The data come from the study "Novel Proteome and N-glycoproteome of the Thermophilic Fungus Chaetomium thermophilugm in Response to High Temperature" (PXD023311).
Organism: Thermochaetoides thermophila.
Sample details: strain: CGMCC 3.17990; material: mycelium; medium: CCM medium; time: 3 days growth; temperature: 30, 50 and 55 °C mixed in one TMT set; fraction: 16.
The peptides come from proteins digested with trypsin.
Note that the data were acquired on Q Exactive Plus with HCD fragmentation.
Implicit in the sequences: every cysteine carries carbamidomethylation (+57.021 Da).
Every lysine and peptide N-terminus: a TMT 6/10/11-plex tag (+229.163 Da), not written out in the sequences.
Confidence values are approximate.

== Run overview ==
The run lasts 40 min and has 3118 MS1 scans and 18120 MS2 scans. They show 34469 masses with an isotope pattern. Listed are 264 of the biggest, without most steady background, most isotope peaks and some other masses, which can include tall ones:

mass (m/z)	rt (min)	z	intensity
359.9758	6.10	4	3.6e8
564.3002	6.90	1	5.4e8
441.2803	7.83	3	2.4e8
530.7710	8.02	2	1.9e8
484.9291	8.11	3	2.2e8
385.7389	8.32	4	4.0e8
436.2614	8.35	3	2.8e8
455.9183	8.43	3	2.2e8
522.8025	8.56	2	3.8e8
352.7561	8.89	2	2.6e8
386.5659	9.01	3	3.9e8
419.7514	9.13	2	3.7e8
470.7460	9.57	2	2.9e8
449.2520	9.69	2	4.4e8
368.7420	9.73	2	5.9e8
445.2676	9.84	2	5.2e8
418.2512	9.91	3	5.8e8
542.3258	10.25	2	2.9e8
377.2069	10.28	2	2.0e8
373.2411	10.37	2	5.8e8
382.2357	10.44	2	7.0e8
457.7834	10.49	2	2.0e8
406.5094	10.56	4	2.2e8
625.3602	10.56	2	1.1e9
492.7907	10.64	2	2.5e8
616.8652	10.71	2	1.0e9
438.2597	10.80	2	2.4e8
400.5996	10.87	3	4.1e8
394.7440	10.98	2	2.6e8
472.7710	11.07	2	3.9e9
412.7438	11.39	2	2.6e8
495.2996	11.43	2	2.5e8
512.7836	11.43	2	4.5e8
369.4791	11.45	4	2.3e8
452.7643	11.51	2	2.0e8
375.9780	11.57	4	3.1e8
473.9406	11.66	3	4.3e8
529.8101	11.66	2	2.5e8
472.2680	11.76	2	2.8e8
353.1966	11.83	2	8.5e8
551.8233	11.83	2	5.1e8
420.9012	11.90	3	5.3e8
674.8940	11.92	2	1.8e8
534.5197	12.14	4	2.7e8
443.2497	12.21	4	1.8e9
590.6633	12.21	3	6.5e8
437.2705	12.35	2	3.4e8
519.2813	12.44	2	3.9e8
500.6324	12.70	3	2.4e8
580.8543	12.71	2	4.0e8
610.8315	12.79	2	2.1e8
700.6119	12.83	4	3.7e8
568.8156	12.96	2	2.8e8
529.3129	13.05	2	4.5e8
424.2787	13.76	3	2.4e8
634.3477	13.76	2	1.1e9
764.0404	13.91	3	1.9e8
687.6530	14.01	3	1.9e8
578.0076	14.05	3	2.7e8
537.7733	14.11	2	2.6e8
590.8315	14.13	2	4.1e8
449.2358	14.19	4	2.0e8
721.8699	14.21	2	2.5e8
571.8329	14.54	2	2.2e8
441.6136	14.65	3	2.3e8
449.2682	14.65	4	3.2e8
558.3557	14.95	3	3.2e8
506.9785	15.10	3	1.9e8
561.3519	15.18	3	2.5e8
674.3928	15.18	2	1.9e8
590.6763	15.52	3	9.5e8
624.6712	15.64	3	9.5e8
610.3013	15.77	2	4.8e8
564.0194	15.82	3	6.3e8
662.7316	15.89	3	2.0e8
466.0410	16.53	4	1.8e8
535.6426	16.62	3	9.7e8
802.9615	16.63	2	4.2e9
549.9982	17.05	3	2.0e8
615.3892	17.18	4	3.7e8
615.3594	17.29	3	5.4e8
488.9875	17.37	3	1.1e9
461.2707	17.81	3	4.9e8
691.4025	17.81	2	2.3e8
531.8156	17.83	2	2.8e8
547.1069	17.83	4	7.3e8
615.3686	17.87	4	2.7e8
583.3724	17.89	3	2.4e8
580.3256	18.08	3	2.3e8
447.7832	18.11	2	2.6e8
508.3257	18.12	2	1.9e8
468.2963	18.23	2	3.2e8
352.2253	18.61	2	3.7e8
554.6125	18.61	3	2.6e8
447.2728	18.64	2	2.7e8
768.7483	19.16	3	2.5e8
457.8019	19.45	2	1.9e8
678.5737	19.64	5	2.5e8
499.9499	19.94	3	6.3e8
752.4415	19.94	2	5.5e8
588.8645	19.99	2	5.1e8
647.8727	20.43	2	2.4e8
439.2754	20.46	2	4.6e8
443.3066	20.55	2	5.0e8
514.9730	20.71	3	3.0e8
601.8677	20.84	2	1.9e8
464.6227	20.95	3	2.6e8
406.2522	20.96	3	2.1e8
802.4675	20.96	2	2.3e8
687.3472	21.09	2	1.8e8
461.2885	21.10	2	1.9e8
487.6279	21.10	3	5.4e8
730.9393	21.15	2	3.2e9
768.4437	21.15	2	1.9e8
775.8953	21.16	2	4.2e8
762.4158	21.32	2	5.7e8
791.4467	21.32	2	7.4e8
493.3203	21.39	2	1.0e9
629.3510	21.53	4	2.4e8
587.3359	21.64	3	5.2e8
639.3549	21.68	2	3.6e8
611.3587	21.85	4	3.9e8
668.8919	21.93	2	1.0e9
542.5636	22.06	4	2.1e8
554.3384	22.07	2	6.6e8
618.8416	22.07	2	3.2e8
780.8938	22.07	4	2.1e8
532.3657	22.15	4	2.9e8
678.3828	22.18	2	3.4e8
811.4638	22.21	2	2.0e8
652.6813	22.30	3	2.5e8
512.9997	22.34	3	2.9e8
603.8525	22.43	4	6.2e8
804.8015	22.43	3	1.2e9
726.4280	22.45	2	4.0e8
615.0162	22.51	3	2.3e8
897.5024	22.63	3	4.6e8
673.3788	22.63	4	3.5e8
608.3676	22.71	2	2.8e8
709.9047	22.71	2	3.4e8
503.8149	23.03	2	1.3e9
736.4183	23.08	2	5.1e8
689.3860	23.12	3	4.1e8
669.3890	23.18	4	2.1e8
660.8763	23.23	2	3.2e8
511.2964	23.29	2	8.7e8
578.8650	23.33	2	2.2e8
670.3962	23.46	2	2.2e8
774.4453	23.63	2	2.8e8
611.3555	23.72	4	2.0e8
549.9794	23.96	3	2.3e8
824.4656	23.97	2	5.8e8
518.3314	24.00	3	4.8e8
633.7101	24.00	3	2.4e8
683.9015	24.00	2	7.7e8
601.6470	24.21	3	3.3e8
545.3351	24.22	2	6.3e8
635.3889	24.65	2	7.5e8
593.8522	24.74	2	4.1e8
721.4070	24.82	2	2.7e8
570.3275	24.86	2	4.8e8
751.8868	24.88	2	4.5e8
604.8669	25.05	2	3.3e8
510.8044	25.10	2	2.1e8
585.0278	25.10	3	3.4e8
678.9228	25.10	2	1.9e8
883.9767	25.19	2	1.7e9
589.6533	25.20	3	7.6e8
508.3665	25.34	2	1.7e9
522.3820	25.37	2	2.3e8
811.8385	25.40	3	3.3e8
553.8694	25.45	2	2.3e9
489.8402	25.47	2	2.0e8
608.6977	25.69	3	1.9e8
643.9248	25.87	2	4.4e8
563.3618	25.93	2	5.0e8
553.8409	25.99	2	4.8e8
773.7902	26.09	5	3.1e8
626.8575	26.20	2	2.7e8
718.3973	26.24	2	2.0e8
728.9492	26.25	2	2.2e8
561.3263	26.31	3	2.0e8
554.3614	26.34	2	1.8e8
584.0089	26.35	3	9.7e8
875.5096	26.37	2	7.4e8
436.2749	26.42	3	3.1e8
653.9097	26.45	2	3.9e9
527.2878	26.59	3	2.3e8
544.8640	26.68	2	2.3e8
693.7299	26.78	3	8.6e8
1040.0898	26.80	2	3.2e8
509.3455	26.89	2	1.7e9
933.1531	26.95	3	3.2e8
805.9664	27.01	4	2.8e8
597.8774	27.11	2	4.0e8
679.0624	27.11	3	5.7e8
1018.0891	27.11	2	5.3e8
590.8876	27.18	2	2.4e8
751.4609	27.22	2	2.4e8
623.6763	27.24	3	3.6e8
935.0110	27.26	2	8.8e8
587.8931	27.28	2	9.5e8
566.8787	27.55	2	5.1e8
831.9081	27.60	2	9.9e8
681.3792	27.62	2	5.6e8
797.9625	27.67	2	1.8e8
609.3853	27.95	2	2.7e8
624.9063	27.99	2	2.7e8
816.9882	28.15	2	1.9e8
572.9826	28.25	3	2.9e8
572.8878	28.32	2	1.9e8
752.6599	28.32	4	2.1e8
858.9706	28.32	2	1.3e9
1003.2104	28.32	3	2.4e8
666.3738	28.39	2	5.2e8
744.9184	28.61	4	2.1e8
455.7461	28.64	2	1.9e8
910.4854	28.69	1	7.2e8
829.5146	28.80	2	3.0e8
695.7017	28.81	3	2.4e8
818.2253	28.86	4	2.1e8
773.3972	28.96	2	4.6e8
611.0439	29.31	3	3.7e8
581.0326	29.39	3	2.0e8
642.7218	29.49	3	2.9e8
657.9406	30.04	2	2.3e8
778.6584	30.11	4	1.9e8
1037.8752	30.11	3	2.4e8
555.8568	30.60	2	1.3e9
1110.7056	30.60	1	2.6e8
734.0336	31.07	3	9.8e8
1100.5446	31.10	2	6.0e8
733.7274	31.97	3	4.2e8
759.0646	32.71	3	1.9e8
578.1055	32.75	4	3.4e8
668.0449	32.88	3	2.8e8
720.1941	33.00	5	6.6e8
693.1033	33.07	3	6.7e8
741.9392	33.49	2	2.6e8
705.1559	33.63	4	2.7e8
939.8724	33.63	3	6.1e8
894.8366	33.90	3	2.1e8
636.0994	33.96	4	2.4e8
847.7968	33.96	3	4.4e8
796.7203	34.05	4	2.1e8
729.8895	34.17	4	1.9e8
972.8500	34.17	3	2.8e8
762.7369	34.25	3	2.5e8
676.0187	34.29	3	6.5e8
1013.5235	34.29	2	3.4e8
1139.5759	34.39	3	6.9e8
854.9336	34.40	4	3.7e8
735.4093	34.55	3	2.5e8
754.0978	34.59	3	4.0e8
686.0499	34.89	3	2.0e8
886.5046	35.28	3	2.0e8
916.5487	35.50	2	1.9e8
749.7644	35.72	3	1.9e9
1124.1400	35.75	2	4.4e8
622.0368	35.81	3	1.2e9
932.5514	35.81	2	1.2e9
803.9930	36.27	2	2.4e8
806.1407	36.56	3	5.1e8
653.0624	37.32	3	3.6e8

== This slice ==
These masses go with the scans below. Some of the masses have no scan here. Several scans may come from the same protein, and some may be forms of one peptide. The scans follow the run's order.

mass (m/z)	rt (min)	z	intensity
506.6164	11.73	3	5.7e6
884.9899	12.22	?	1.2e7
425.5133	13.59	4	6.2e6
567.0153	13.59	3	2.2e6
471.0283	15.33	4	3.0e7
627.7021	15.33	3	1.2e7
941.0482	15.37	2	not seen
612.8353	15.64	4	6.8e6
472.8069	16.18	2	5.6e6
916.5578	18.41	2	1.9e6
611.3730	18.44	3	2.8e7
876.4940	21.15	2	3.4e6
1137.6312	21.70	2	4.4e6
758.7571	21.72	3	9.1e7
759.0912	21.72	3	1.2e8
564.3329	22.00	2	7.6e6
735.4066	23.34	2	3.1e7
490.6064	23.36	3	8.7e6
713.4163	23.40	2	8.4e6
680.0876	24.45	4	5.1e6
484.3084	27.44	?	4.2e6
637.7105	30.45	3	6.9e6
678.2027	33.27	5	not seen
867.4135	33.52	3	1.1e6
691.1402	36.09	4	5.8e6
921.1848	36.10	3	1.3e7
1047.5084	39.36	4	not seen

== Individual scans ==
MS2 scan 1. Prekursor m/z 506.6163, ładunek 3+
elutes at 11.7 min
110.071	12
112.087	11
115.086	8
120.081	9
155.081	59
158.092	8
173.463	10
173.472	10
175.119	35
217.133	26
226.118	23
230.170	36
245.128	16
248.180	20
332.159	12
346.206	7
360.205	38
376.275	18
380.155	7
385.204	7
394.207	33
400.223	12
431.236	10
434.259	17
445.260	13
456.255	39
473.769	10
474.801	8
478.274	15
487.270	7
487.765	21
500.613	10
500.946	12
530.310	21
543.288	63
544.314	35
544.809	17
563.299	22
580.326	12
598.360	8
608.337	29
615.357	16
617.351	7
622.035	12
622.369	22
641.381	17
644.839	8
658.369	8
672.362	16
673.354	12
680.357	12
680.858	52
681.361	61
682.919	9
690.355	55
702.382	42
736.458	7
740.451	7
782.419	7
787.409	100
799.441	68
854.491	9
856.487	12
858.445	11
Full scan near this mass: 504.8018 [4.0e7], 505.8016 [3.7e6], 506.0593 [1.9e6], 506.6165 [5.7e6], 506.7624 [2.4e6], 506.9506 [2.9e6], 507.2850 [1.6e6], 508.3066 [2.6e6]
Interpretation: GFERPSAIQQR, probability 99%
From: ATP-dependent RNA helicase eIF4A (CTHT_0067210, G0SGQ7, Chaetomium thermophilum)
Ion assignments:
112.087	imm. R-NH3
120.081	imm. F
158.092	y1-NH3+
175.119	y1+
230.170	intact tag
360.205	b4++
400.223	y7++
431.236	y3+
434.259	b2+
478.274	y8++
487.765	b7++
500.613	prec-H2O+++
500.946	prec-NH3+++
544.314	y4+
563.299	b3+
608.337	b9++
615.357	y5+
672.362	b10++
702.382	y6+
782.419	y7-NH3+
799.441	y7+

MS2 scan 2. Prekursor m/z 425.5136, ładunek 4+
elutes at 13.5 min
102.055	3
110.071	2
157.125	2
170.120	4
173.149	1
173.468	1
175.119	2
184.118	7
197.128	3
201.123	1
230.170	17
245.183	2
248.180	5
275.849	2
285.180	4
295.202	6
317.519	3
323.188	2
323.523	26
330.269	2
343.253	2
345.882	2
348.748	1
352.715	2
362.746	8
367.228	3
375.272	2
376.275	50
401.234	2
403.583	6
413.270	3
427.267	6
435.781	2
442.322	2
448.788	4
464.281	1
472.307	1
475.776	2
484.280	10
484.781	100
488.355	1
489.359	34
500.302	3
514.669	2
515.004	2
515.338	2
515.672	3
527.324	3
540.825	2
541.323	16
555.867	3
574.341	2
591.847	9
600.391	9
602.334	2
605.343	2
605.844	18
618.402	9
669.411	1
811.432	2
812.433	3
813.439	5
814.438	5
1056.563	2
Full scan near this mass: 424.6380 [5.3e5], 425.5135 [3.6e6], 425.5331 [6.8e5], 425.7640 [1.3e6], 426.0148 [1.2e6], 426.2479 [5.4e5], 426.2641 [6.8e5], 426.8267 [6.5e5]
Interpretation: HKEDLELK, probability 99%
From: Eukaryotic translation initiation factor 3 subunit A (TIF32, G0SHB1, Chaetomium thermophilum)
Ion assignments:
102.055	imm. E
110.071	imm. H
184.118	b1++
230.170	intact tag
245.183	y2++
285.180	b3+++
323.523	b4+++
362.746	b2++
367.228	b1+
376.275	y1+
427.267	b3++
475.776	b4-H2O++
484.781	b4++
489.359	y2+
541.323	b5++
600.391	y3-H2O+
602.334	int(KED)
605.844	b6++
618.402	y3+

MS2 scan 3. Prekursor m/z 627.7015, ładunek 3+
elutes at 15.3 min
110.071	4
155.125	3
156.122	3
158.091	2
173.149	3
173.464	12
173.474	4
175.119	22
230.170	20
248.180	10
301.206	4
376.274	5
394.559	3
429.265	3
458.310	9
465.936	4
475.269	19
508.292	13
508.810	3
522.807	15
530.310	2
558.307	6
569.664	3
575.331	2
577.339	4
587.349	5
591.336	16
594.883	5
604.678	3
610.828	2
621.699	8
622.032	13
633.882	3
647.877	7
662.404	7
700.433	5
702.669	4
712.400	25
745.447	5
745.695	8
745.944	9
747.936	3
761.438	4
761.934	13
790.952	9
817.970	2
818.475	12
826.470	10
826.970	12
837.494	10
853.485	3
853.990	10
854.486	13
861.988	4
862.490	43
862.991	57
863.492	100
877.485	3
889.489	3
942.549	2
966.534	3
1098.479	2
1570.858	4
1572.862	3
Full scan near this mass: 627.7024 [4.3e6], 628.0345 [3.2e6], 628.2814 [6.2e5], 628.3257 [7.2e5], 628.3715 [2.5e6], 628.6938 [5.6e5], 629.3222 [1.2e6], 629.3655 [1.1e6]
Interpretation: AGAEKEHLEVLAR, probability 99%
From: Eukaryotic translation initiation factor 3 subunit A (TIF32, G0SHB1, Chaetomium thermophilum)
Ion assignments:
110.071	imm. H
158.091	y1-NH3+
175.119	y1+
230.170	intact tag
301.206	b1+
429.265	b3+
458.310	y4+
522.807	b6++
530.310	a4+
558.307	b4+
587.349	y5+
591.336	b7++
621.699	prec-H2O+++
622.032	prec-NH3+++
647.877	b8++
662.404	y9++
700.433	y6+
712.400	b9++
761.934	b10++
790.952	y12++
818.475	b11++
837.494	y7+
853.990	b12++
854.486	b12++ M+1
966.534	y8+

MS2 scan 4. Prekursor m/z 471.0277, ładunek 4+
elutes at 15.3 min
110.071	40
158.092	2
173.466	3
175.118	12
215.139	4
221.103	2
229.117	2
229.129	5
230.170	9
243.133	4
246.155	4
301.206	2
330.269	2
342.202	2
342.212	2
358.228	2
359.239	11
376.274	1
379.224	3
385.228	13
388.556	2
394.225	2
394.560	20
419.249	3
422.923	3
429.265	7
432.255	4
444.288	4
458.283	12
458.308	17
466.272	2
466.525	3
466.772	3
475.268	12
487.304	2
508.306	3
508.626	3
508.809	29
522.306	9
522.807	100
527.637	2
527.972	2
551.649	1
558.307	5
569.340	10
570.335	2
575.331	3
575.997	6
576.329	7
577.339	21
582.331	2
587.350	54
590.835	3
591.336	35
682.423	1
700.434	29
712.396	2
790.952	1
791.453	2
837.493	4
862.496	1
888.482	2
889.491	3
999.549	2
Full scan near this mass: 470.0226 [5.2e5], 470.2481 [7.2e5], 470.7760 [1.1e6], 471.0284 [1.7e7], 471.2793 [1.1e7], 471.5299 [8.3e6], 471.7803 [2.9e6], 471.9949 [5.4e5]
The same neutral mass as scan 3, in a different charge state and at about the same time. Shared peaks include that scan's b7++, b9++, y1+, y4+, y5+, y6+, y7+ and y12++.
Interpretation: AGAEKEHLEVLAR, probability 99%
From: Eukaryotic translation initiation factor 3 subunit A (TIF32, G0SHB1, Chaetomium thermophilum)
Ion assignments:
110.071	imm. H
158.092	y1-NH3+
175.118	y1+
215.139	int(LE-CO)
229.117	int(EV)
229.129	y2-NH3+
230.170	intact tag
243.133	int(LE)
246.155	y2+
301.206	b1+
342.202	int(LEV)
342.212	y3-NH3+
358.228	b2+
359.239	y3+
394.560	b7+++
419.249	y7++
429.265	b3+
432.255	b8+++
458.283	b5++
458.308	y4+
466.525	prec-H2O++++
466.772	prec-NH3++++
475.268	b9+++
487.304	int(EK)
508.626	y11+++
522.807	b6++
527.637	y12+++
527.972	y12+++ M+1
558.307	b4+
569.340	y5-H2O+
582.331	b7-H2O++
587.350	y5+
591.336	b7++
682.423	y6-H2O+
700.434	y6+
712.396	b9++
790.952	y12++
791.453	y12++ M+1
837.493	y7+

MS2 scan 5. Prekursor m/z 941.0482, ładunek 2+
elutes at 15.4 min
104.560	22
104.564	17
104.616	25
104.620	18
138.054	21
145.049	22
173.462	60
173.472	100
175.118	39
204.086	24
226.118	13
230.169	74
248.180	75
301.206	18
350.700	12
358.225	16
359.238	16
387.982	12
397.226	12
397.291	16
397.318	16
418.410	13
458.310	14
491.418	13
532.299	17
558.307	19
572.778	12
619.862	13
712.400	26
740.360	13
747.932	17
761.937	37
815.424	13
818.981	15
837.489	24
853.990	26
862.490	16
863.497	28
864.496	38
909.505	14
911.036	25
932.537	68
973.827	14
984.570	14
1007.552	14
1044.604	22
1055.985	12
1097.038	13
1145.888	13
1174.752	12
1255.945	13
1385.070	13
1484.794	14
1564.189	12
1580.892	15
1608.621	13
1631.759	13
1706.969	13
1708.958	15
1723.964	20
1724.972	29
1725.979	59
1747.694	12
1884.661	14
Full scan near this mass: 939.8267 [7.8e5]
Same neutral mass as scan 4, in a different charge state and at about the same time. The peaks in common include that scan's b1+, b2+, b4+, b9++, y1+, y3+, y4+ and y7+.
Interpretation: AGAEKEHLEVLAR, probability 99%
From: Eukaryotic translation initiation factor 3 subunit A (TIF32, G0SHB1, Chaetomium thermophilum)
Ion assignments:
175.118	y1+
230.169	intact tag
301.206	b1+
358.225	b2+
359.238	y3+
458.310	y4+
558.307	b4+
712.400	b9++
761.937	b10++
837.489	y7+
853.990	b12++
932.537	prec-NH3++
1044.604	b6+
1580.892	y12+
1706.969	b12+

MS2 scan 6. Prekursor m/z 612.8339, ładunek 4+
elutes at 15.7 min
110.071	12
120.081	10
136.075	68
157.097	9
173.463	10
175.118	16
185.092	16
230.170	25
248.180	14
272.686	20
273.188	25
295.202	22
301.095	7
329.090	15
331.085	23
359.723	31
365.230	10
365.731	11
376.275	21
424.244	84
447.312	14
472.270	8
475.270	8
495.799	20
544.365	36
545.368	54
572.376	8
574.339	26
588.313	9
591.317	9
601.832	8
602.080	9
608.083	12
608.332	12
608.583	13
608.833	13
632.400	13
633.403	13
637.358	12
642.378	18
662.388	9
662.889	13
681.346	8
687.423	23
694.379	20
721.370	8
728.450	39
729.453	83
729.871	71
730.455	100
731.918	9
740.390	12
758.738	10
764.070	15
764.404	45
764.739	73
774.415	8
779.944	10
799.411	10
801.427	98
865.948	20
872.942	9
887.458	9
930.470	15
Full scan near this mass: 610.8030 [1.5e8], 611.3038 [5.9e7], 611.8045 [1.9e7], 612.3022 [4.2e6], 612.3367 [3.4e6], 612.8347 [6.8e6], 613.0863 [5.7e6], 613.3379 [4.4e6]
Interpretation: GTSVIFRPGENVDEEGKR, probability 99%
From: Putative inositol polyphosphate protein (CTHT_0061260, G0SF95, Chaetomium thermophilum)
Ion assignments:
120.081	imm. F
175.118	y1+
230.170	intact tag
295.202	y3++
359.723	y4++
424.244	y5++
475.270	b3+
495.799	b7++
572.376	y3-NH3+
574.339	b4+
588.313	y8++
608.332	prec-H2O++++
608.583	prec-NH3++++
608.833	prec-NH3++++ M+1
637.358	b10++
681.346	y10++
687.423	b5+
694.379	b11++
729.871	y11++
758.738	b17+++
799.411	y12-NH3++
801.427	b13++
865.948	b14++
872.942	y13-NH3++
930.470	b15++

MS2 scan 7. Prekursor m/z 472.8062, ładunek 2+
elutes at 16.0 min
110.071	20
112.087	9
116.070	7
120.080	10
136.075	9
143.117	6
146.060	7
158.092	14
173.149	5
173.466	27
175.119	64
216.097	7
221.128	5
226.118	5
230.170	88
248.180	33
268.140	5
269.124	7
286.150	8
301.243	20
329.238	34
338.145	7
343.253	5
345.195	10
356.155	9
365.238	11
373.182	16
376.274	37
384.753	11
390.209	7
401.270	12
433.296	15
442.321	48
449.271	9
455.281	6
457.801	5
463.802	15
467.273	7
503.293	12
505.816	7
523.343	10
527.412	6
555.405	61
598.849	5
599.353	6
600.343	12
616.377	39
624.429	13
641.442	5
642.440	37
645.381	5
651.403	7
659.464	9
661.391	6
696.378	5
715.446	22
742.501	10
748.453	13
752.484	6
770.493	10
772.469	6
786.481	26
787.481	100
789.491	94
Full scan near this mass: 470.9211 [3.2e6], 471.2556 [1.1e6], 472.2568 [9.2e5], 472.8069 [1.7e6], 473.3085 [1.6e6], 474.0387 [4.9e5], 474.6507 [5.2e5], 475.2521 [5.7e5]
Interpretation: VILGASR, probability 45%
From: ATP-binding cassette transporter protein YOR1-like protein (CTHT_0062200, G0SE28, Chaetomium thermophilum), if the peptide is right
Ion assignments:
112.087	imm. R-NH3
158.092	y1-NH3+
175.119	y1+
216.097	int(GAS)
230.170	intact tag
301.243	a1+
329.238	b1+
373.182	y4-NH3+
390.209	y4+
442.321	b2+
463.802	prec-H2O++
503.293	y5+
527.412	a3+
555.405	b3+
599.353	y6-NH3+
616.377	y6+
742.501	a6+
752.484	b6-H2O+
770.493	b6+

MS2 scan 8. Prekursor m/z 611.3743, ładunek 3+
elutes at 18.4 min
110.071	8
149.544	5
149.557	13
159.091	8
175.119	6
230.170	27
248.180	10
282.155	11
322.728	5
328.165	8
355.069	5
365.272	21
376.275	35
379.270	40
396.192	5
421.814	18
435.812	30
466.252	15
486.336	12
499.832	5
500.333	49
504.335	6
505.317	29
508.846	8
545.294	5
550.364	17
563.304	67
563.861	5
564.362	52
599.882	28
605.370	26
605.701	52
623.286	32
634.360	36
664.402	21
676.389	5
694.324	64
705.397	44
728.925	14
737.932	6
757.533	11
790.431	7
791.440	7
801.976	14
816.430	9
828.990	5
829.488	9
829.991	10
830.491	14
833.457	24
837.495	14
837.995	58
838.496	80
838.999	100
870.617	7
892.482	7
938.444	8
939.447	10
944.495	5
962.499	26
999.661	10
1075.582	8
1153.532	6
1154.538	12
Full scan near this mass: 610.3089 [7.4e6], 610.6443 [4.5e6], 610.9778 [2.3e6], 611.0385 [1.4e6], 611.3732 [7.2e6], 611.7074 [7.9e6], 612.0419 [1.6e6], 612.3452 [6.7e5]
Interpretation: KGLIEQAEEK, probability 99%
From: Uncharacterized protein (CTHT_0048350, G0SAZ6, Chaetomium thermophilum)
Ion assignments:
230.170	intact tag
322.728	b2++
376.275	y1+
379.270	b3++
435.812	b4++
500.333	b5++
505.317	y2+
564.362	b6++
599.882	b7++
605.370	prec-H2O+++
605.701	prec-NH3+++
634.360	y3+
664.402	b8++
705.397	y4+
728.925	b9++
757.533	b3+
816.430	y5-NH3+
833.457	y5+
870.617	b4+
944.495	y6-H2O+
962.499	y6+
999.661	b5+
1075.582	y7+
Another precursor seems to contribute: DYDAPFTNIPPHGR [z=3] - y1+ 175.119, y4+ 466.252, y5+ 563.304, b3+ 623.286, y6+ 676.389, b4+ 694.324, y7+ 790.431, b6+ 938.444, b8+ 1153.532

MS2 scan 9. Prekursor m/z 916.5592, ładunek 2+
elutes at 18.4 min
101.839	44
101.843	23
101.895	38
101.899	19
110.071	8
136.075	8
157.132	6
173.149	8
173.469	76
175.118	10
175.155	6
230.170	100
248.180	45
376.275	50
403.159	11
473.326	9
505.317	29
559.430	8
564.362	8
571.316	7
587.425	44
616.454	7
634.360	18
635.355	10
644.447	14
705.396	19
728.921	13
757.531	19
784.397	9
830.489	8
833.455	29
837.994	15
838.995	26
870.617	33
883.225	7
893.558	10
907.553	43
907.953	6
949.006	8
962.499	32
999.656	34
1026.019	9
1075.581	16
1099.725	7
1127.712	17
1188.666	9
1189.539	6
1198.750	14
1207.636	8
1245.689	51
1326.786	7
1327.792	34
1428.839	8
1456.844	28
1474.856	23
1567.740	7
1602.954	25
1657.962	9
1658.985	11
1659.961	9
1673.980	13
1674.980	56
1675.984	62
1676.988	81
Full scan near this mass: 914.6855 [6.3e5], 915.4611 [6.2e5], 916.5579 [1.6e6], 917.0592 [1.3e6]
Same neutral mass as scan 8, in a different charge state and at about the same time. The peaks in common include scan 8's b9++, y1+, y2+, y3+, y4+, y5+, y6+ and y7+.
Interpretation: KGLIEQAEEK, probability 99%
From: Uncharacterized protein (CTHT_0048350, G0SAZ6, Chaetomium thermophilum)
Ion assignments:
230.170	intact tag
376.275	y1+
505.317	y2+
559.430	a1+
564.362	b6++
587.425	b1+
616.454	a2+
634.360	y3+
644.447	b2+
705.396	y4+
728.921	b9++
757.531	b3+
833.455	y5+
870.617	b4+
907.553	prec-H2O++
962.499	y6+
999.656	b5+
1075.581	y7+
1099.725	a6+
1127.712	b6+
1188.666	y8+
1198.750	b7+
1245.689	y9+
1327.792	b8+
1428.839	a9+
1456.844	b9+

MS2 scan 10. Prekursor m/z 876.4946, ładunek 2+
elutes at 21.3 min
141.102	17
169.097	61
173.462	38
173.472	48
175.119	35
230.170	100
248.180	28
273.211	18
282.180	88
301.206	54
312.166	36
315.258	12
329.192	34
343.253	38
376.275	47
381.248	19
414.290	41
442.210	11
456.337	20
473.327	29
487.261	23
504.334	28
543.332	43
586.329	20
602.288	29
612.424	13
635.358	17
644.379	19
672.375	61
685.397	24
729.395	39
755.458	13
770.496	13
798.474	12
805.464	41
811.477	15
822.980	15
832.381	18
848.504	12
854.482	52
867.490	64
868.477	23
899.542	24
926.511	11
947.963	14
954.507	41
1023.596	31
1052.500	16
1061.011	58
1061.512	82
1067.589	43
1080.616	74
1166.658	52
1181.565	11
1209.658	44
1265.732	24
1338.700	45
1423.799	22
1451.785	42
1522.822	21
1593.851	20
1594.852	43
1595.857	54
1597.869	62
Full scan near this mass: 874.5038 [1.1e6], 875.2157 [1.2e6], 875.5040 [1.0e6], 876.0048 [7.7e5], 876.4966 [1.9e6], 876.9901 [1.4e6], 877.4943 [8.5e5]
Interpretation: ALQ[Deamidated]EGPQIVVGTPGR, probability 99%
From: ATP-dependent RNA helicase eIF4A (CTHT_0067210, G0SGQ7, Chaetomium thermophilum)
Ion assignments:
175.119	y1+
230.170	intact tag
273.211	a1+
301.206	b1+
312.166	y3-NH3+
329.192	y3+
414.290	b2+
487.261	y5+
543.332	b3+
586.329	y6+
644.379	a4+
672.375	b4+
685.397	y7+
729.395	b5+
798.474	y8+
867.490	prec-H2O++
926.511	a7+
954.507	b7+
1023.596	y10+
1067.589	b8+
1080.616	y11+
1166.658	b9+
1209.658	y12+
1265.732	b10+
1338.700	y13+
1423.799	b12+
1451.785	y14+

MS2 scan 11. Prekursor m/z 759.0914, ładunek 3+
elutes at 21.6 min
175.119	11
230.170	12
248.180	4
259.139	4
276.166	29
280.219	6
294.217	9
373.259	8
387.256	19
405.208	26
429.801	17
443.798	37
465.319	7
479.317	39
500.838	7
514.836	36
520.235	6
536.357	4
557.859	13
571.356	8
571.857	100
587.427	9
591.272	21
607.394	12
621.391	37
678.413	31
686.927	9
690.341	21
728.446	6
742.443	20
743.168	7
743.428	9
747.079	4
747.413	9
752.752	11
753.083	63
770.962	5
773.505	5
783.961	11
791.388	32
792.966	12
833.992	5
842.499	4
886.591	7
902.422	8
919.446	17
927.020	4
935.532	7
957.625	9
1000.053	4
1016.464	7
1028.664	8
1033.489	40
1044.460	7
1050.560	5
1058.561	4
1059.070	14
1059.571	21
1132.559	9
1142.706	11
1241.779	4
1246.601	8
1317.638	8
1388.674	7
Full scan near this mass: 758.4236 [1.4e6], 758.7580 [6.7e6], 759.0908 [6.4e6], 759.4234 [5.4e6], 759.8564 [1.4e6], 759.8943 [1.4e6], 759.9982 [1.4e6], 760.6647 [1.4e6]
Interpretation: KWLAANVNQTVADETR picked at isotope +1, probability 99%
From: Triosephosphate isomerase (CTHT_0025650, G0S613, Chaetomium thermophilum)
Ion assignments:
175.119	y1+
230.170	intact tag
259.139	y2-NH3+
276.166	y2+
294.217	b1++
387.256	b2++
405.208	y3+
443.798	b3++
479.317	b4++
514.836	b5++
520.235	y4+
571.857	b6++
587.427	b1+
591.272	y5+
621.391	b7++
678.413	b8++
690.341	y6+
742.443	b9++
752.752	prec-H2O+++
753.083	prec-NH3+++
773.505	b2+
783.961	b10-H2O++
791.388	y7+
792.966	b10++
833.992	b11-NH3++
842.499	b11++
886.591	b3+
902.422	y8-NH3+
919.446	y8+
927.020	b13-NH3++
935.532	b13++
957.625	b4+
1000.053	b14++
1016.464	y9-NH3+
1028.664	b5+
1033.489	y9+
1132.559	y10+
1142.706	b6+
1241.779	b7+
1246.601	y11+
1317.638	y12+
1388.674	y13+

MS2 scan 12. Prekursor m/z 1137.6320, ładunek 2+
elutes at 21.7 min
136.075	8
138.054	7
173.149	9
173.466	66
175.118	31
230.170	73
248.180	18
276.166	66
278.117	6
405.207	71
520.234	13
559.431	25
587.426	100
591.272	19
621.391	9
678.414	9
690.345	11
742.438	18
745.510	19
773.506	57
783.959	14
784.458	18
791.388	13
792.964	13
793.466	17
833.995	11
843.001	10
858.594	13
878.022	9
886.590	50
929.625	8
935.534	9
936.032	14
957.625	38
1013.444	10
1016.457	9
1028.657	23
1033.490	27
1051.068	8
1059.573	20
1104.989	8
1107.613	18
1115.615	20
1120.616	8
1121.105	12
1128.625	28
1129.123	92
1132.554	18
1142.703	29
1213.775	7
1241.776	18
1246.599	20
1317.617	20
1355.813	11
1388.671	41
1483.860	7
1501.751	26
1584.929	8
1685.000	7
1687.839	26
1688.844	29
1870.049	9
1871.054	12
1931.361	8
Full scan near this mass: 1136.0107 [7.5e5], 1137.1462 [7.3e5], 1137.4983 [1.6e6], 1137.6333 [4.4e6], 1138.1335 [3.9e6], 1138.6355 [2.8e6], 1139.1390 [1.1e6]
Interpretation: KWLAANVNQTVADETR, probability 99%
From: Triosephosphate isomerase (CTHT_0025650, G0S613, Chaetomium thermophilum)
Ion assignments:
175.118	y1+
230.170	intact tag
276.166	y2+
405.207	y3+
520.234	y4+
559.431	a1+
587.426	b1+
591.272	y5+
678.414	b8++
690.345	y6+
742.438	b9++
745.510	a2+
773.506	b2+
783.959	b10-H2O++
784.458	b10-NH3++
791.388	y7+
792.964	b10++
793.466	b10++ M+1
833.995	b11-NH3++
858.594	a3+
878.022	b12++
886.590	b3+
929.625	a4+
935.534	b13++
936.032	b13++ M+1
957.625	b4+
1016.457	y9-NH3+
1028.657	b5+
1033.490	y9+
1128.625	prec-H2O++
1129.123	prec-NH3++
1132.554	y10+
1142.703	b6+
1213.775	a7+
1241.776	b7+
1246.599	y11+
1355.813	b8+
1388.671	y13+
1483.860	b9+
1501.751	y14+
1584.929	b10+
1687.839	y15+
1688.844	y15+ M+1
1870.049	b13+
1871.054	b13+ M+1

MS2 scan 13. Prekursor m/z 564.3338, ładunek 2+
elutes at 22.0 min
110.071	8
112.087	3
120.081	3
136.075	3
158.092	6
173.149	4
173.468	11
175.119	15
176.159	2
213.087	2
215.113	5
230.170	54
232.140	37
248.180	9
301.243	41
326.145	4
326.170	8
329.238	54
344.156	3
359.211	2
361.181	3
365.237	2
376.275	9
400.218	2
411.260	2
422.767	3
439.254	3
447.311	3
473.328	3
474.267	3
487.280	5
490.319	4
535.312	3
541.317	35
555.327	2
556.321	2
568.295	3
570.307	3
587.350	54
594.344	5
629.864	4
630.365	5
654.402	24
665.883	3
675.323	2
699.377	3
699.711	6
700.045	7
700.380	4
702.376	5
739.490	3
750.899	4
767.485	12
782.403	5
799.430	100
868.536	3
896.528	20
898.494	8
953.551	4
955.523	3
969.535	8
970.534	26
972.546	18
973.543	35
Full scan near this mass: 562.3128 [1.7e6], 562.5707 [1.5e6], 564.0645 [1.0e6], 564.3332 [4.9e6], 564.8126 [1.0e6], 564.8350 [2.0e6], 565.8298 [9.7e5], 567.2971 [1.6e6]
Interpretation: VPDLIEGR, probability 99%
From: DNA primase large subunit (CTHT_0068380, G0SH20, Chaetomium thermophilum)
Ion assignments:
112.087	imm. R-NH3
158.092	y1-NH3+
175.119	y1+
213.087	int(PD)
215.113	y2-NH3+
230.170	intact tag
232.140	y2+
301.243	a1+
326.170	int(PDL)
329.238	b1+
344.156	y3-NH3+
361.181	y3+
400.218	y7++
439.254	int(PDLI)
474.267	y4+
541.317	b3+
555.327	prec-H2O++
568.295	int(PDLIE)
587.350	y5+
654.402	b4+
702.376	y6+
739.490	a5+
767.485	b5+
782.403	y7-NH3+
799.430	y7+
868.536	a6+
896.528	b6+
953.551	b7+

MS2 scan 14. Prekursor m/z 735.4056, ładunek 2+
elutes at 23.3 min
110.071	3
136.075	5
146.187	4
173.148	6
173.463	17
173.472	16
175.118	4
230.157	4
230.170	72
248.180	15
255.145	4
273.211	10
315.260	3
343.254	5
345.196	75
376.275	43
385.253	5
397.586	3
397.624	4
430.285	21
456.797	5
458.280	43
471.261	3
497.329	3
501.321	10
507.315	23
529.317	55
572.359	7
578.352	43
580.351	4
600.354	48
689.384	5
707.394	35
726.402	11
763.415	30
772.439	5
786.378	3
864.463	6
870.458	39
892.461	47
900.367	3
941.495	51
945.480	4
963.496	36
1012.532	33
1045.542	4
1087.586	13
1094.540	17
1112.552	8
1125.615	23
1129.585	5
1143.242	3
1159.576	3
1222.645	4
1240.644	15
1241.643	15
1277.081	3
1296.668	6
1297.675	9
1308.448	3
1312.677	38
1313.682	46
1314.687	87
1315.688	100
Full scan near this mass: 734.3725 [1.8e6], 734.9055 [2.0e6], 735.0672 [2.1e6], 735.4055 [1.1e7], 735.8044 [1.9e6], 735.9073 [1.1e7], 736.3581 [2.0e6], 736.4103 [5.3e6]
Interpretation: DLAAYEAMK, probability 99%
From: Eukaryotic translation initiation factor 3 subunit A (TIF32, G0SHB1, Chaetomium thermophilum)
Ion assignments:
136.075	imm. Y
230.170	intact tag
345.196	b1+
376.275	y1+
430.285	a2+
458.280	b2+
501.321	a3+
507.315	y2+
529.317	b3+
572.359	a4+
578.352	y3+
600.354	b4+
689.384	y4-H2O+
707.394	y4+
726.402	prec-H2O++
763.415	b5+
864.463	a6+
870.458	y5+
892.461	b6+
941.495	y6+
945.480	b7-H2O+
963.496	b7+
1012.532	y7+
1094.540	b8+
1125.615	y8+

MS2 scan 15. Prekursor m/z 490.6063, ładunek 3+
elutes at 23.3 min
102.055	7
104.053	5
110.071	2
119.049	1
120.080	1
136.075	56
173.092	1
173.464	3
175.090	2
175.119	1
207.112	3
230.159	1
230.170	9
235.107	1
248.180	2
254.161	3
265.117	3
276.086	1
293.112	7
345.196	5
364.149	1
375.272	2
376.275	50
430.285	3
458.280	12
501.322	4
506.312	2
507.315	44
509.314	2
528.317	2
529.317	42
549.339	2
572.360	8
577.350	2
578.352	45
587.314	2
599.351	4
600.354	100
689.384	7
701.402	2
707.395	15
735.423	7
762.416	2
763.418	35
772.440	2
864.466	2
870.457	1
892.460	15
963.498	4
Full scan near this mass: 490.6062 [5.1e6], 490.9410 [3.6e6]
The same neutral mass as scan 14, at another charge and at about the same time. Shared peaks include that scan's b5+, b6+, b7+, y1+, y2+, y3+, y4+ and y5+.
Interpretation: DLAAYEAMK, probability 99%
From: Eukaryotic translation initiation factor 3 subunit A (TIF32, G0SHB1, Chaetomium thermophilum)
Ion assignments:
102.055	imm. E
104.053	imm. M
136.075	imm. Y
207.112	int(AY-CO)
230.170	intact tag
235.107	int(AY)
254.161	y2++
265.117	int(YE-CO)
293.112	int(YE)
345.196	b1+
364.149	int(AYE)
376.275	y1+
430.285	a2+
458.280	b2+
501.322	a3+
507.315	y2+
529.317	b3+
572.360	a4+
578.352	y3+
600.354	b4+
689.384	y4-H2O+
707.395	y4+
735.423	a5+
763.418	b5+
864.466	a6+
870.457	y5+
892.460	b6+
963.498	b7+

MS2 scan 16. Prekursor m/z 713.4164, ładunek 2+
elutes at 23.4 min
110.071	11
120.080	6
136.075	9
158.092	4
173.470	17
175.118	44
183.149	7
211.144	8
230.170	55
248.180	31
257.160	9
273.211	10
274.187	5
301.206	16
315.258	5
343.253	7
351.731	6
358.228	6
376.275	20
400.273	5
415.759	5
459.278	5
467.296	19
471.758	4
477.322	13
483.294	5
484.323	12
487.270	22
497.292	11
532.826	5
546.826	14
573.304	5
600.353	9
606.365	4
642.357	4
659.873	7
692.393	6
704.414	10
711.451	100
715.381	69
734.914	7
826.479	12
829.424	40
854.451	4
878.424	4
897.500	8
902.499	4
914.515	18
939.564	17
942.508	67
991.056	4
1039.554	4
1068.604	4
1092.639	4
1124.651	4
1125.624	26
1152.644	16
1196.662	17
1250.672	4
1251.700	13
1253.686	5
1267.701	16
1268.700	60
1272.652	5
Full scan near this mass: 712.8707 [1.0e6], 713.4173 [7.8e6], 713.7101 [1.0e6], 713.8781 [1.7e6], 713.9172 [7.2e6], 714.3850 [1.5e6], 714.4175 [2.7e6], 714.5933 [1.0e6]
Interpretation: AGELDGGLPIVR, probability 99%
From: Voltage-gated chloride channel-like protein (CTHT_0070490, G0SHL8, Chaetomium thermophilum)
Ion assignments:
158.092	y1-NH3+
175.118	y1+
183.149	int(LP-CO)
211.144	int(LP)
230.170	intact tag
257.160	y2-NH3+
273.211	a1+
274.187	y2+
301.206	b1+
358.228	b2+
459.278	a3+
467.296	y4-NH3+
484.323	y4+
487.270	b3+
600.353	b4+
704.414	prec-H2O++
711.451	y7+
715.381	b5+
826.479	y8+
829.424	b7+
914.515	a8+
939.564	y9+
942.508	b8+
1039.554	b9+
1068.604	y10+
1124.651	a10+
1125.624	y11+
1152.644	b10+

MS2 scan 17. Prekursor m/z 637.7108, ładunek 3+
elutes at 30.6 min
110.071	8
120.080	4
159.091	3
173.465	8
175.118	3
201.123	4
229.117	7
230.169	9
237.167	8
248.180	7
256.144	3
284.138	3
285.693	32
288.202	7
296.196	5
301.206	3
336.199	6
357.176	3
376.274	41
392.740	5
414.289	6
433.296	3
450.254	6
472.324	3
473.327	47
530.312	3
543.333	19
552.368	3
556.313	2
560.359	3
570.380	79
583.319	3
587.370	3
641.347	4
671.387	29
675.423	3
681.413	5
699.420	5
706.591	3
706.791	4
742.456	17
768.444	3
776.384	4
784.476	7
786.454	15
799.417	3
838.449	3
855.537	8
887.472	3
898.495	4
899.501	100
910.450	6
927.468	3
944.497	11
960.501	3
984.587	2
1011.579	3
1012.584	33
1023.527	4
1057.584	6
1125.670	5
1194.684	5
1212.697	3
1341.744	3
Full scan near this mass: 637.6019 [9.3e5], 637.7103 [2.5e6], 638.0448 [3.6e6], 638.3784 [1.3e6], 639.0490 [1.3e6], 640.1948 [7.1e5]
Interpretation: ALEQLDLLSEPPK, probability 99%
From: Transcription factor BYE1 (CTHT_0064100, G0SEK8, Chaetomium thermophilum)
Ion assignments:
201.123	int(LS)
229.117	int(LD)
230.169	intact tag
237.167	y2++
285.693	y3++
301.206	b1+
357.176	int(QLD)
376.274	y1+
414.289	b2+
473.327	y2+
543.333	b3+
552.368	y3-H2O+
570.380	y3+
671.387	b4+
681.413	y4-H2O+
699.420	y4+
768.444	y5-H2O+
784.476	b5+
786.454	y5+
899.501	b6+
984.587	a7+
1012.584	b7+
1125.670	b8+
1194.684	b9-H2O+
1212.697	b9+
1341.744	b10+

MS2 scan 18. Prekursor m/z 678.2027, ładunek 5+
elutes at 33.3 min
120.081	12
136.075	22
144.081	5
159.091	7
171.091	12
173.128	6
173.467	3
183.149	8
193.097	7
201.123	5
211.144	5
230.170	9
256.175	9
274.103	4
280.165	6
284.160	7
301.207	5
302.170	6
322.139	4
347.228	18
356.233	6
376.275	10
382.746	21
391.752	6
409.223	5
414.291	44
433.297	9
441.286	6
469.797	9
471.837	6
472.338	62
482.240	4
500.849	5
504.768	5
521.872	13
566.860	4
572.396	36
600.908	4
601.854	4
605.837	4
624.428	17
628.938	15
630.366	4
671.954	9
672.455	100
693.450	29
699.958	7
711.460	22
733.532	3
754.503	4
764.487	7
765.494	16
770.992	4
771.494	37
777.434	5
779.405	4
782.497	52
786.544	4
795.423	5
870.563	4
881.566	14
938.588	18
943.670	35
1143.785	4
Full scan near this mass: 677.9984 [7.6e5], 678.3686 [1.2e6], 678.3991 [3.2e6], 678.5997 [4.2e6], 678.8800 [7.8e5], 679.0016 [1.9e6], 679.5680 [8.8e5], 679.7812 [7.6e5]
Interpretation: unassigned

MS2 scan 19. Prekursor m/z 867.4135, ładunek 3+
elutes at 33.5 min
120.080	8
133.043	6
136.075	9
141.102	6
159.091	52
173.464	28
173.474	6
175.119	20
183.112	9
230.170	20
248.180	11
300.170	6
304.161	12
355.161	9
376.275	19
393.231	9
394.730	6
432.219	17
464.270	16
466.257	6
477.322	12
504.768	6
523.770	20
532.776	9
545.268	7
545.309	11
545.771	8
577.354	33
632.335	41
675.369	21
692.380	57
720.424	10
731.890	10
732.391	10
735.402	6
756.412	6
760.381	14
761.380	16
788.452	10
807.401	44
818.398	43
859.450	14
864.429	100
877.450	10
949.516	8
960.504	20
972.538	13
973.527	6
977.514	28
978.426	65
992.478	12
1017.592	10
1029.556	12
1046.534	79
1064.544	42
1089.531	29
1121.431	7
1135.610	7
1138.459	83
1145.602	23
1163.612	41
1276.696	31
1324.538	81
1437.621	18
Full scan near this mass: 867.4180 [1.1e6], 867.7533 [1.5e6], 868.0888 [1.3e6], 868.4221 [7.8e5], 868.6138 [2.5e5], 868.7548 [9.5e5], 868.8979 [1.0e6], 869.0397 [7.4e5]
Interpretation: YAIDN[Deamidated]GISVIWCCGESLQER, probability 99%
From: Triosephosphate isomerase (CTHT_0025650, G0S613, Chaetomium thermophilum)
Ion assignments:
133.043	imm. C(cam)
136.075	imm. Y
159.091	imm. W
175.119	y1+
230.170	intact tag
300.170	int(IW)
304.161	y2+
393.231	b1+
432.219	y3+
464.270	b2+
577.354	b3+
632.335	y5+
692.380	b4+
761.380	y6+
807.401	b5+
818.398	y7+
864.429	b6+
949.516	a7+
977.514	b7+
978.426	y8+
1046.534	b8-H2O+
1064.544	b8+
1121.431	y9-NH3+
1135.610	a9+
1138.459	y9+
1145.602	b9-H2O+
1163.612	b9+
1276.696	b10+
1324.538	y10+
1437.621	y11+

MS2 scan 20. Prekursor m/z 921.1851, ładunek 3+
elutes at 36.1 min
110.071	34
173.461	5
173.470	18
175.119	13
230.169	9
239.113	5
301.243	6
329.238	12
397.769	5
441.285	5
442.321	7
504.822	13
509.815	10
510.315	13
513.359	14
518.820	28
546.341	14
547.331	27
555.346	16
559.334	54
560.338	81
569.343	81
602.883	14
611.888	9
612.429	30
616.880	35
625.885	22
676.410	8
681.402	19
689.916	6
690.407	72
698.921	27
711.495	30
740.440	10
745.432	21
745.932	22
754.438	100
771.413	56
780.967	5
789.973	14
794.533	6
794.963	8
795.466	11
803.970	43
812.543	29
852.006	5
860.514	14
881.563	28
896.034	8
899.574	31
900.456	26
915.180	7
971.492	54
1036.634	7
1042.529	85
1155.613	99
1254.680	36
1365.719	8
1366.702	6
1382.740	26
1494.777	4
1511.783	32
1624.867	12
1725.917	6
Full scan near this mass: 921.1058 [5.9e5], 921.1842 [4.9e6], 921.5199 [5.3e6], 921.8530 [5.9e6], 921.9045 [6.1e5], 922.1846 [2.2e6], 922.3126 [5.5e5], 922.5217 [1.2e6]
Interpretation: VLAVVTSHTIEQVLAAEPDWVVR, probability 99%
From: Dl-glycerol-3-phosphatase-like protein (CTHT_0059930, G0SEW4, Chaetomium thermophilum)
Ion assignments:
110.071	imm. H
175.119	y1+
230.169	intact tag
239.113	int(HT)
301.243	a1+
329.238	b1+
442.321	b2+
509.815	b8-H2O++
510.315	b8-H2O++ M+1
513.359	b3+
518.820	b8++
559.334	y4+
560.338	b9-H2O++
569.343	b9++
612.429	b4+
616.880	b10-H2O++
625.885	b10++
681.402	b11-H2O++
690.407	b11++
711.495	b5+
745.432	b12-H2O++
745.932	b12-H2O++ M+1
754.438	b12++
771.413	y6+
794.533	b6-H2O+
794.963	b13-H2O++
795.466	b13-H2O++ M+1
803.970	b13++
812.543	b6+
852.006	b14-NH3++
860.514	b14++
881.563	b7-H2O+
896.034	b15++
899.574	b7+
900.456	y7+
915.180	prec-H2O+++
971.492	y8+
1036.634	b8+
1042.529	y9+
1155.613	y10+
1254.680	y11+
1365.719	y12-NH3+
1382.740	y12+
1511.783	y13+
1624.867	y14+
1725.917	y15+

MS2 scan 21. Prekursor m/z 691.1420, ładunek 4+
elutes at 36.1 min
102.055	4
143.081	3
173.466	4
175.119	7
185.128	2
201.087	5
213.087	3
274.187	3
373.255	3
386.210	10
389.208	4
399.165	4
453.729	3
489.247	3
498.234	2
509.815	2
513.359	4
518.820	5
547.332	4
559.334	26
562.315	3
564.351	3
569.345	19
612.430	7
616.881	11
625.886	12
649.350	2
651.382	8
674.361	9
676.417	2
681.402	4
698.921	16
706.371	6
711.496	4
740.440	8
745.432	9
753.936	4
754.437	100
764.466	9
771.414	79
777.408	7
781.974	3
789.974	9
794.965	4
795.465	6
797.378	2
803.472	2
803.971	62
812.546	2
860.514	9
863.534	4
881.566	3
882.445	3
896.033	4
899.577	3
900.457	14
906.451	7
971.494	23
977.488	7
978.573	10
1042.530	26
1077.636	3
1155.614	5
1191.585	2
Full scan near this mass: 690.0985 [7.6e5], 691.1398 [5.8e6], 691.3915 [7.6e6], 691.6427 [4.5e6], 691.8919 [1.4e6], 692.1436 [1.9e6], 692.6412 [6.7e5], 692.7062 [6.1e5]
Same neutral mass as scan 20, at another charge and at about the same time. Recurring here: scan 20's b15++, y1+, y4+, y6+, y7+, y8+, y9+ and y10+.
Interpretation: VLAVVTSHTIEQVLAAEPDWVVR, probability 99%
From: Dl-glycerol-3-phosphatase-like protein (CTHT_0059930, G0SEW4, Chaetomium thermophilum)
Ion assignments:
102.055	imm. E
143.081	int(AA)
175.119	y1+
185.128	int(LA)
201.087	int(AE)
213.087	int(PD)
274.187	y2+
373.255	y3+
386.210	y6++
399.165	int(PDW)
498.234	int(PDWV)
509.815	b8-H2O++
513.359	b3+
518.820	b8++
559.334	y4+
569.345	b9++
612.430	b4+
616.881	b10-H2O++
625.886	b10++
674.361	y5+
681.402	b11-H2O++
711.496	b5+
745.432	b12-H2O++
754.437	b12++
771.414	y6+
794.965	b13-H2O++
795.465	b13-NH3++
803.971	b13++
812.546	b6+
860.514	b14++
881.566	b7-H2O+
882.445	y7-H2O+
896.033	b15++
899.577	b7+
900.457	y7+
971.494	y8+
1042.530	y9+
1155.614	y10+

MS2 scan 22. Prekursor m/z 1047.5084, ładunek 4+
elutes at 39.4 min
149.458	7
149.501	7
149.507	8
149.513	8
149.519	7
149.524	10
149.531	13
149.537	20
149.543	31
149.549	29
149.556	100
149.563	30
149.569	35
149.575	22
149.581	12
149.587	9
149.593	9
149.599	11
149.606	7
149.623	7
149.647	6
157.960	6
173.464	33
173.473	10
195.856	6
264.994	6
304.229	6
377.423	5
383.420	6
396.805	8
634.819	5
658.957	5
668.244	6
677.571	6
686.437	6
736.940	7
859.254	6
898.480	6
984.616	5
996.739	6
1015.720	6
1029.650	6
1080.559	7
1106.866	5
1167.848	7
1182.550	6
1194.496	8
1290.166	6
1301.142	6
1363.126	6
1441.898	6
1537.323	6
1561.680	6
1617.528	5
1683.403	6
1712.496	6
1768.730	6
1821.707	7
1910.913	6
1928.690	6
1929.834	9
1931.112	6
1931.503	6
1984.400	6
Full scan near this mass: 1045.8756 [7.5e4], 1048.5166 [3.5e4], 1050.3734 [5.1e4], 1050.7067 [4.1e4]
Interpretation: unidentified

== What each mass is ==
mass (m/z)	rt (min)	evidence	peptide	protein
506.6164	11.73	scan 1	GFERPSAIQQR	ATP-dependent RNA helicase eIF4A (G0SGQ7)
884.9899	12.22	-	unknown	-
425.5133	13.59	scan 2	HKEDLELK	TIF32
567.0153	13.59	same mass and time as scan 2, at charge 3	HKEDLELK	TIF32
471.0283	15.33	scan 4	AGAEKEHLEVLAR	TIF32
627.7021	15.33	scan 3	AGAEKEHLEVLAR	TIF32
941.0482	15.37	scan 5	AGAEKEHLEVLAR	TIF32
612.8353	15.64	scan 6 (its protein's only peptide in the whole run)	GTSVIFRPGENVDEEGKR	Putative inositol polyphosphate protein (G0SF95) (rests on one peptide)
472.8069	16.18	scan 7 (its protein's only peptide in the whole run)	VILGASR (only a guess)	ATP-binding cassette transporter protein YOR1-like protein (G0SE28), if the peptide is right (rests on one peptide)
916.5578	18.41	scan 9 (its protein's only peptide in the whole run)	KGLIEQAEEK	Uncharacterized protein (G0SAZ6) (rests on one peptide)
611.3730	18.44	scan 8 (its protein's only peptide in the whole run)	KGLIEQAEEK	Uncharacterized protein (G0SAZ6) (rests on one peptide)
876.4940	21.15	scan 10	ALQ[Deamidated]EGPQIVVGTPGR	ATP-dependent RNA helicase eIF4A (G0SGQ7)
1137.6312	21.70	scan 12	KWLAANVNQTVADETR	Triosephosphate isomerase (G0S613)
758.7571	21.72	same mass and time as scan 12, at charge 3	KWLAANVNQTVADETR	Triosephosphate isomerase (G0S613)
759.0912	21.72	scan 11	KWLAANVNQTVADETR picked at isotope +1	Triosephosphate isomerase (G0S613)
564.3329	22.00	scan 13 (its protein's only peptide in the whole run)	VPDLIEGR	DNA primase large subunit (G0SH20) (rests on one peptide)
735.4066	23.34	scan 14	DLAAYEAMK	TIF32
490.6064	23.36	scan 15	DLAAYEAMK	TIF32
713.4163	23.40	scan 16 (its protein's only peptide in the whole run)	AGELDGGLPIVR	Voltage-gated chloride channel-like protein (G0SHL8) (rests on one peptide)
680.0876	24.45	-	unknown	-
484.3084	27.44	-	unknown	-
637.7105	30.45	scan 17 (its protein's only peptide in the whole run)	ALEQLDLLSEPPK	Transcription factor BYE1 (G0SEK8) (rests on one peptide)
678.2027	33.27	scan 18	unknown	-
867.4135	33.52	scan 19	YAIDN[Deamidated]GISVIWCCGESLQER	Triosephosphate isomerase (G0S613)
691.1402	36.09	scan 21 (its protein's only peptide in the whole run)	VLAVVTSHTIEQVLAAEPDWVVR	Dl-glycerol-3-phosphatase-like protein (G0SEW4) (rests on one peptide)
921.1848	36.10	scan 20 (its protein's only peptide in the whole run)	VLAVVTSHTIEQVLAAEPDWVVR	Dl-glycerol-3-phosphatase-like protein (G0SEW4) (rests on one peptide)
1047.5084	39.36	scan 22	unknown	-

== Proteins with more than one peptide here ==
- Scans 1 and 10: 2 peptides of ATP-dependent RNA helicase eIF4A (CTHT_0067210, G0SGQ7, Chaetomium thermophilum). These scans cover residues 43-53 and 138-152 of its 397 residues.
- Scans 2, 3, 4, 5, 14 and 15: 3 peptides of Eukaryotic translation initiation factor 3 subunit A (TIF32, G0SHB1, Chaetomium thermophilum). These scans cover residues 591-603, 745-753 and 764-771 of its 1086 residues.
- Scans 11, 12 and 19: 2 peptides of Triosephosphate isomerase (CTHT_0025650, G0S613, Chaetomium thermophilum). These scans cover residues 115-134 and 192-207 of its 250 residues.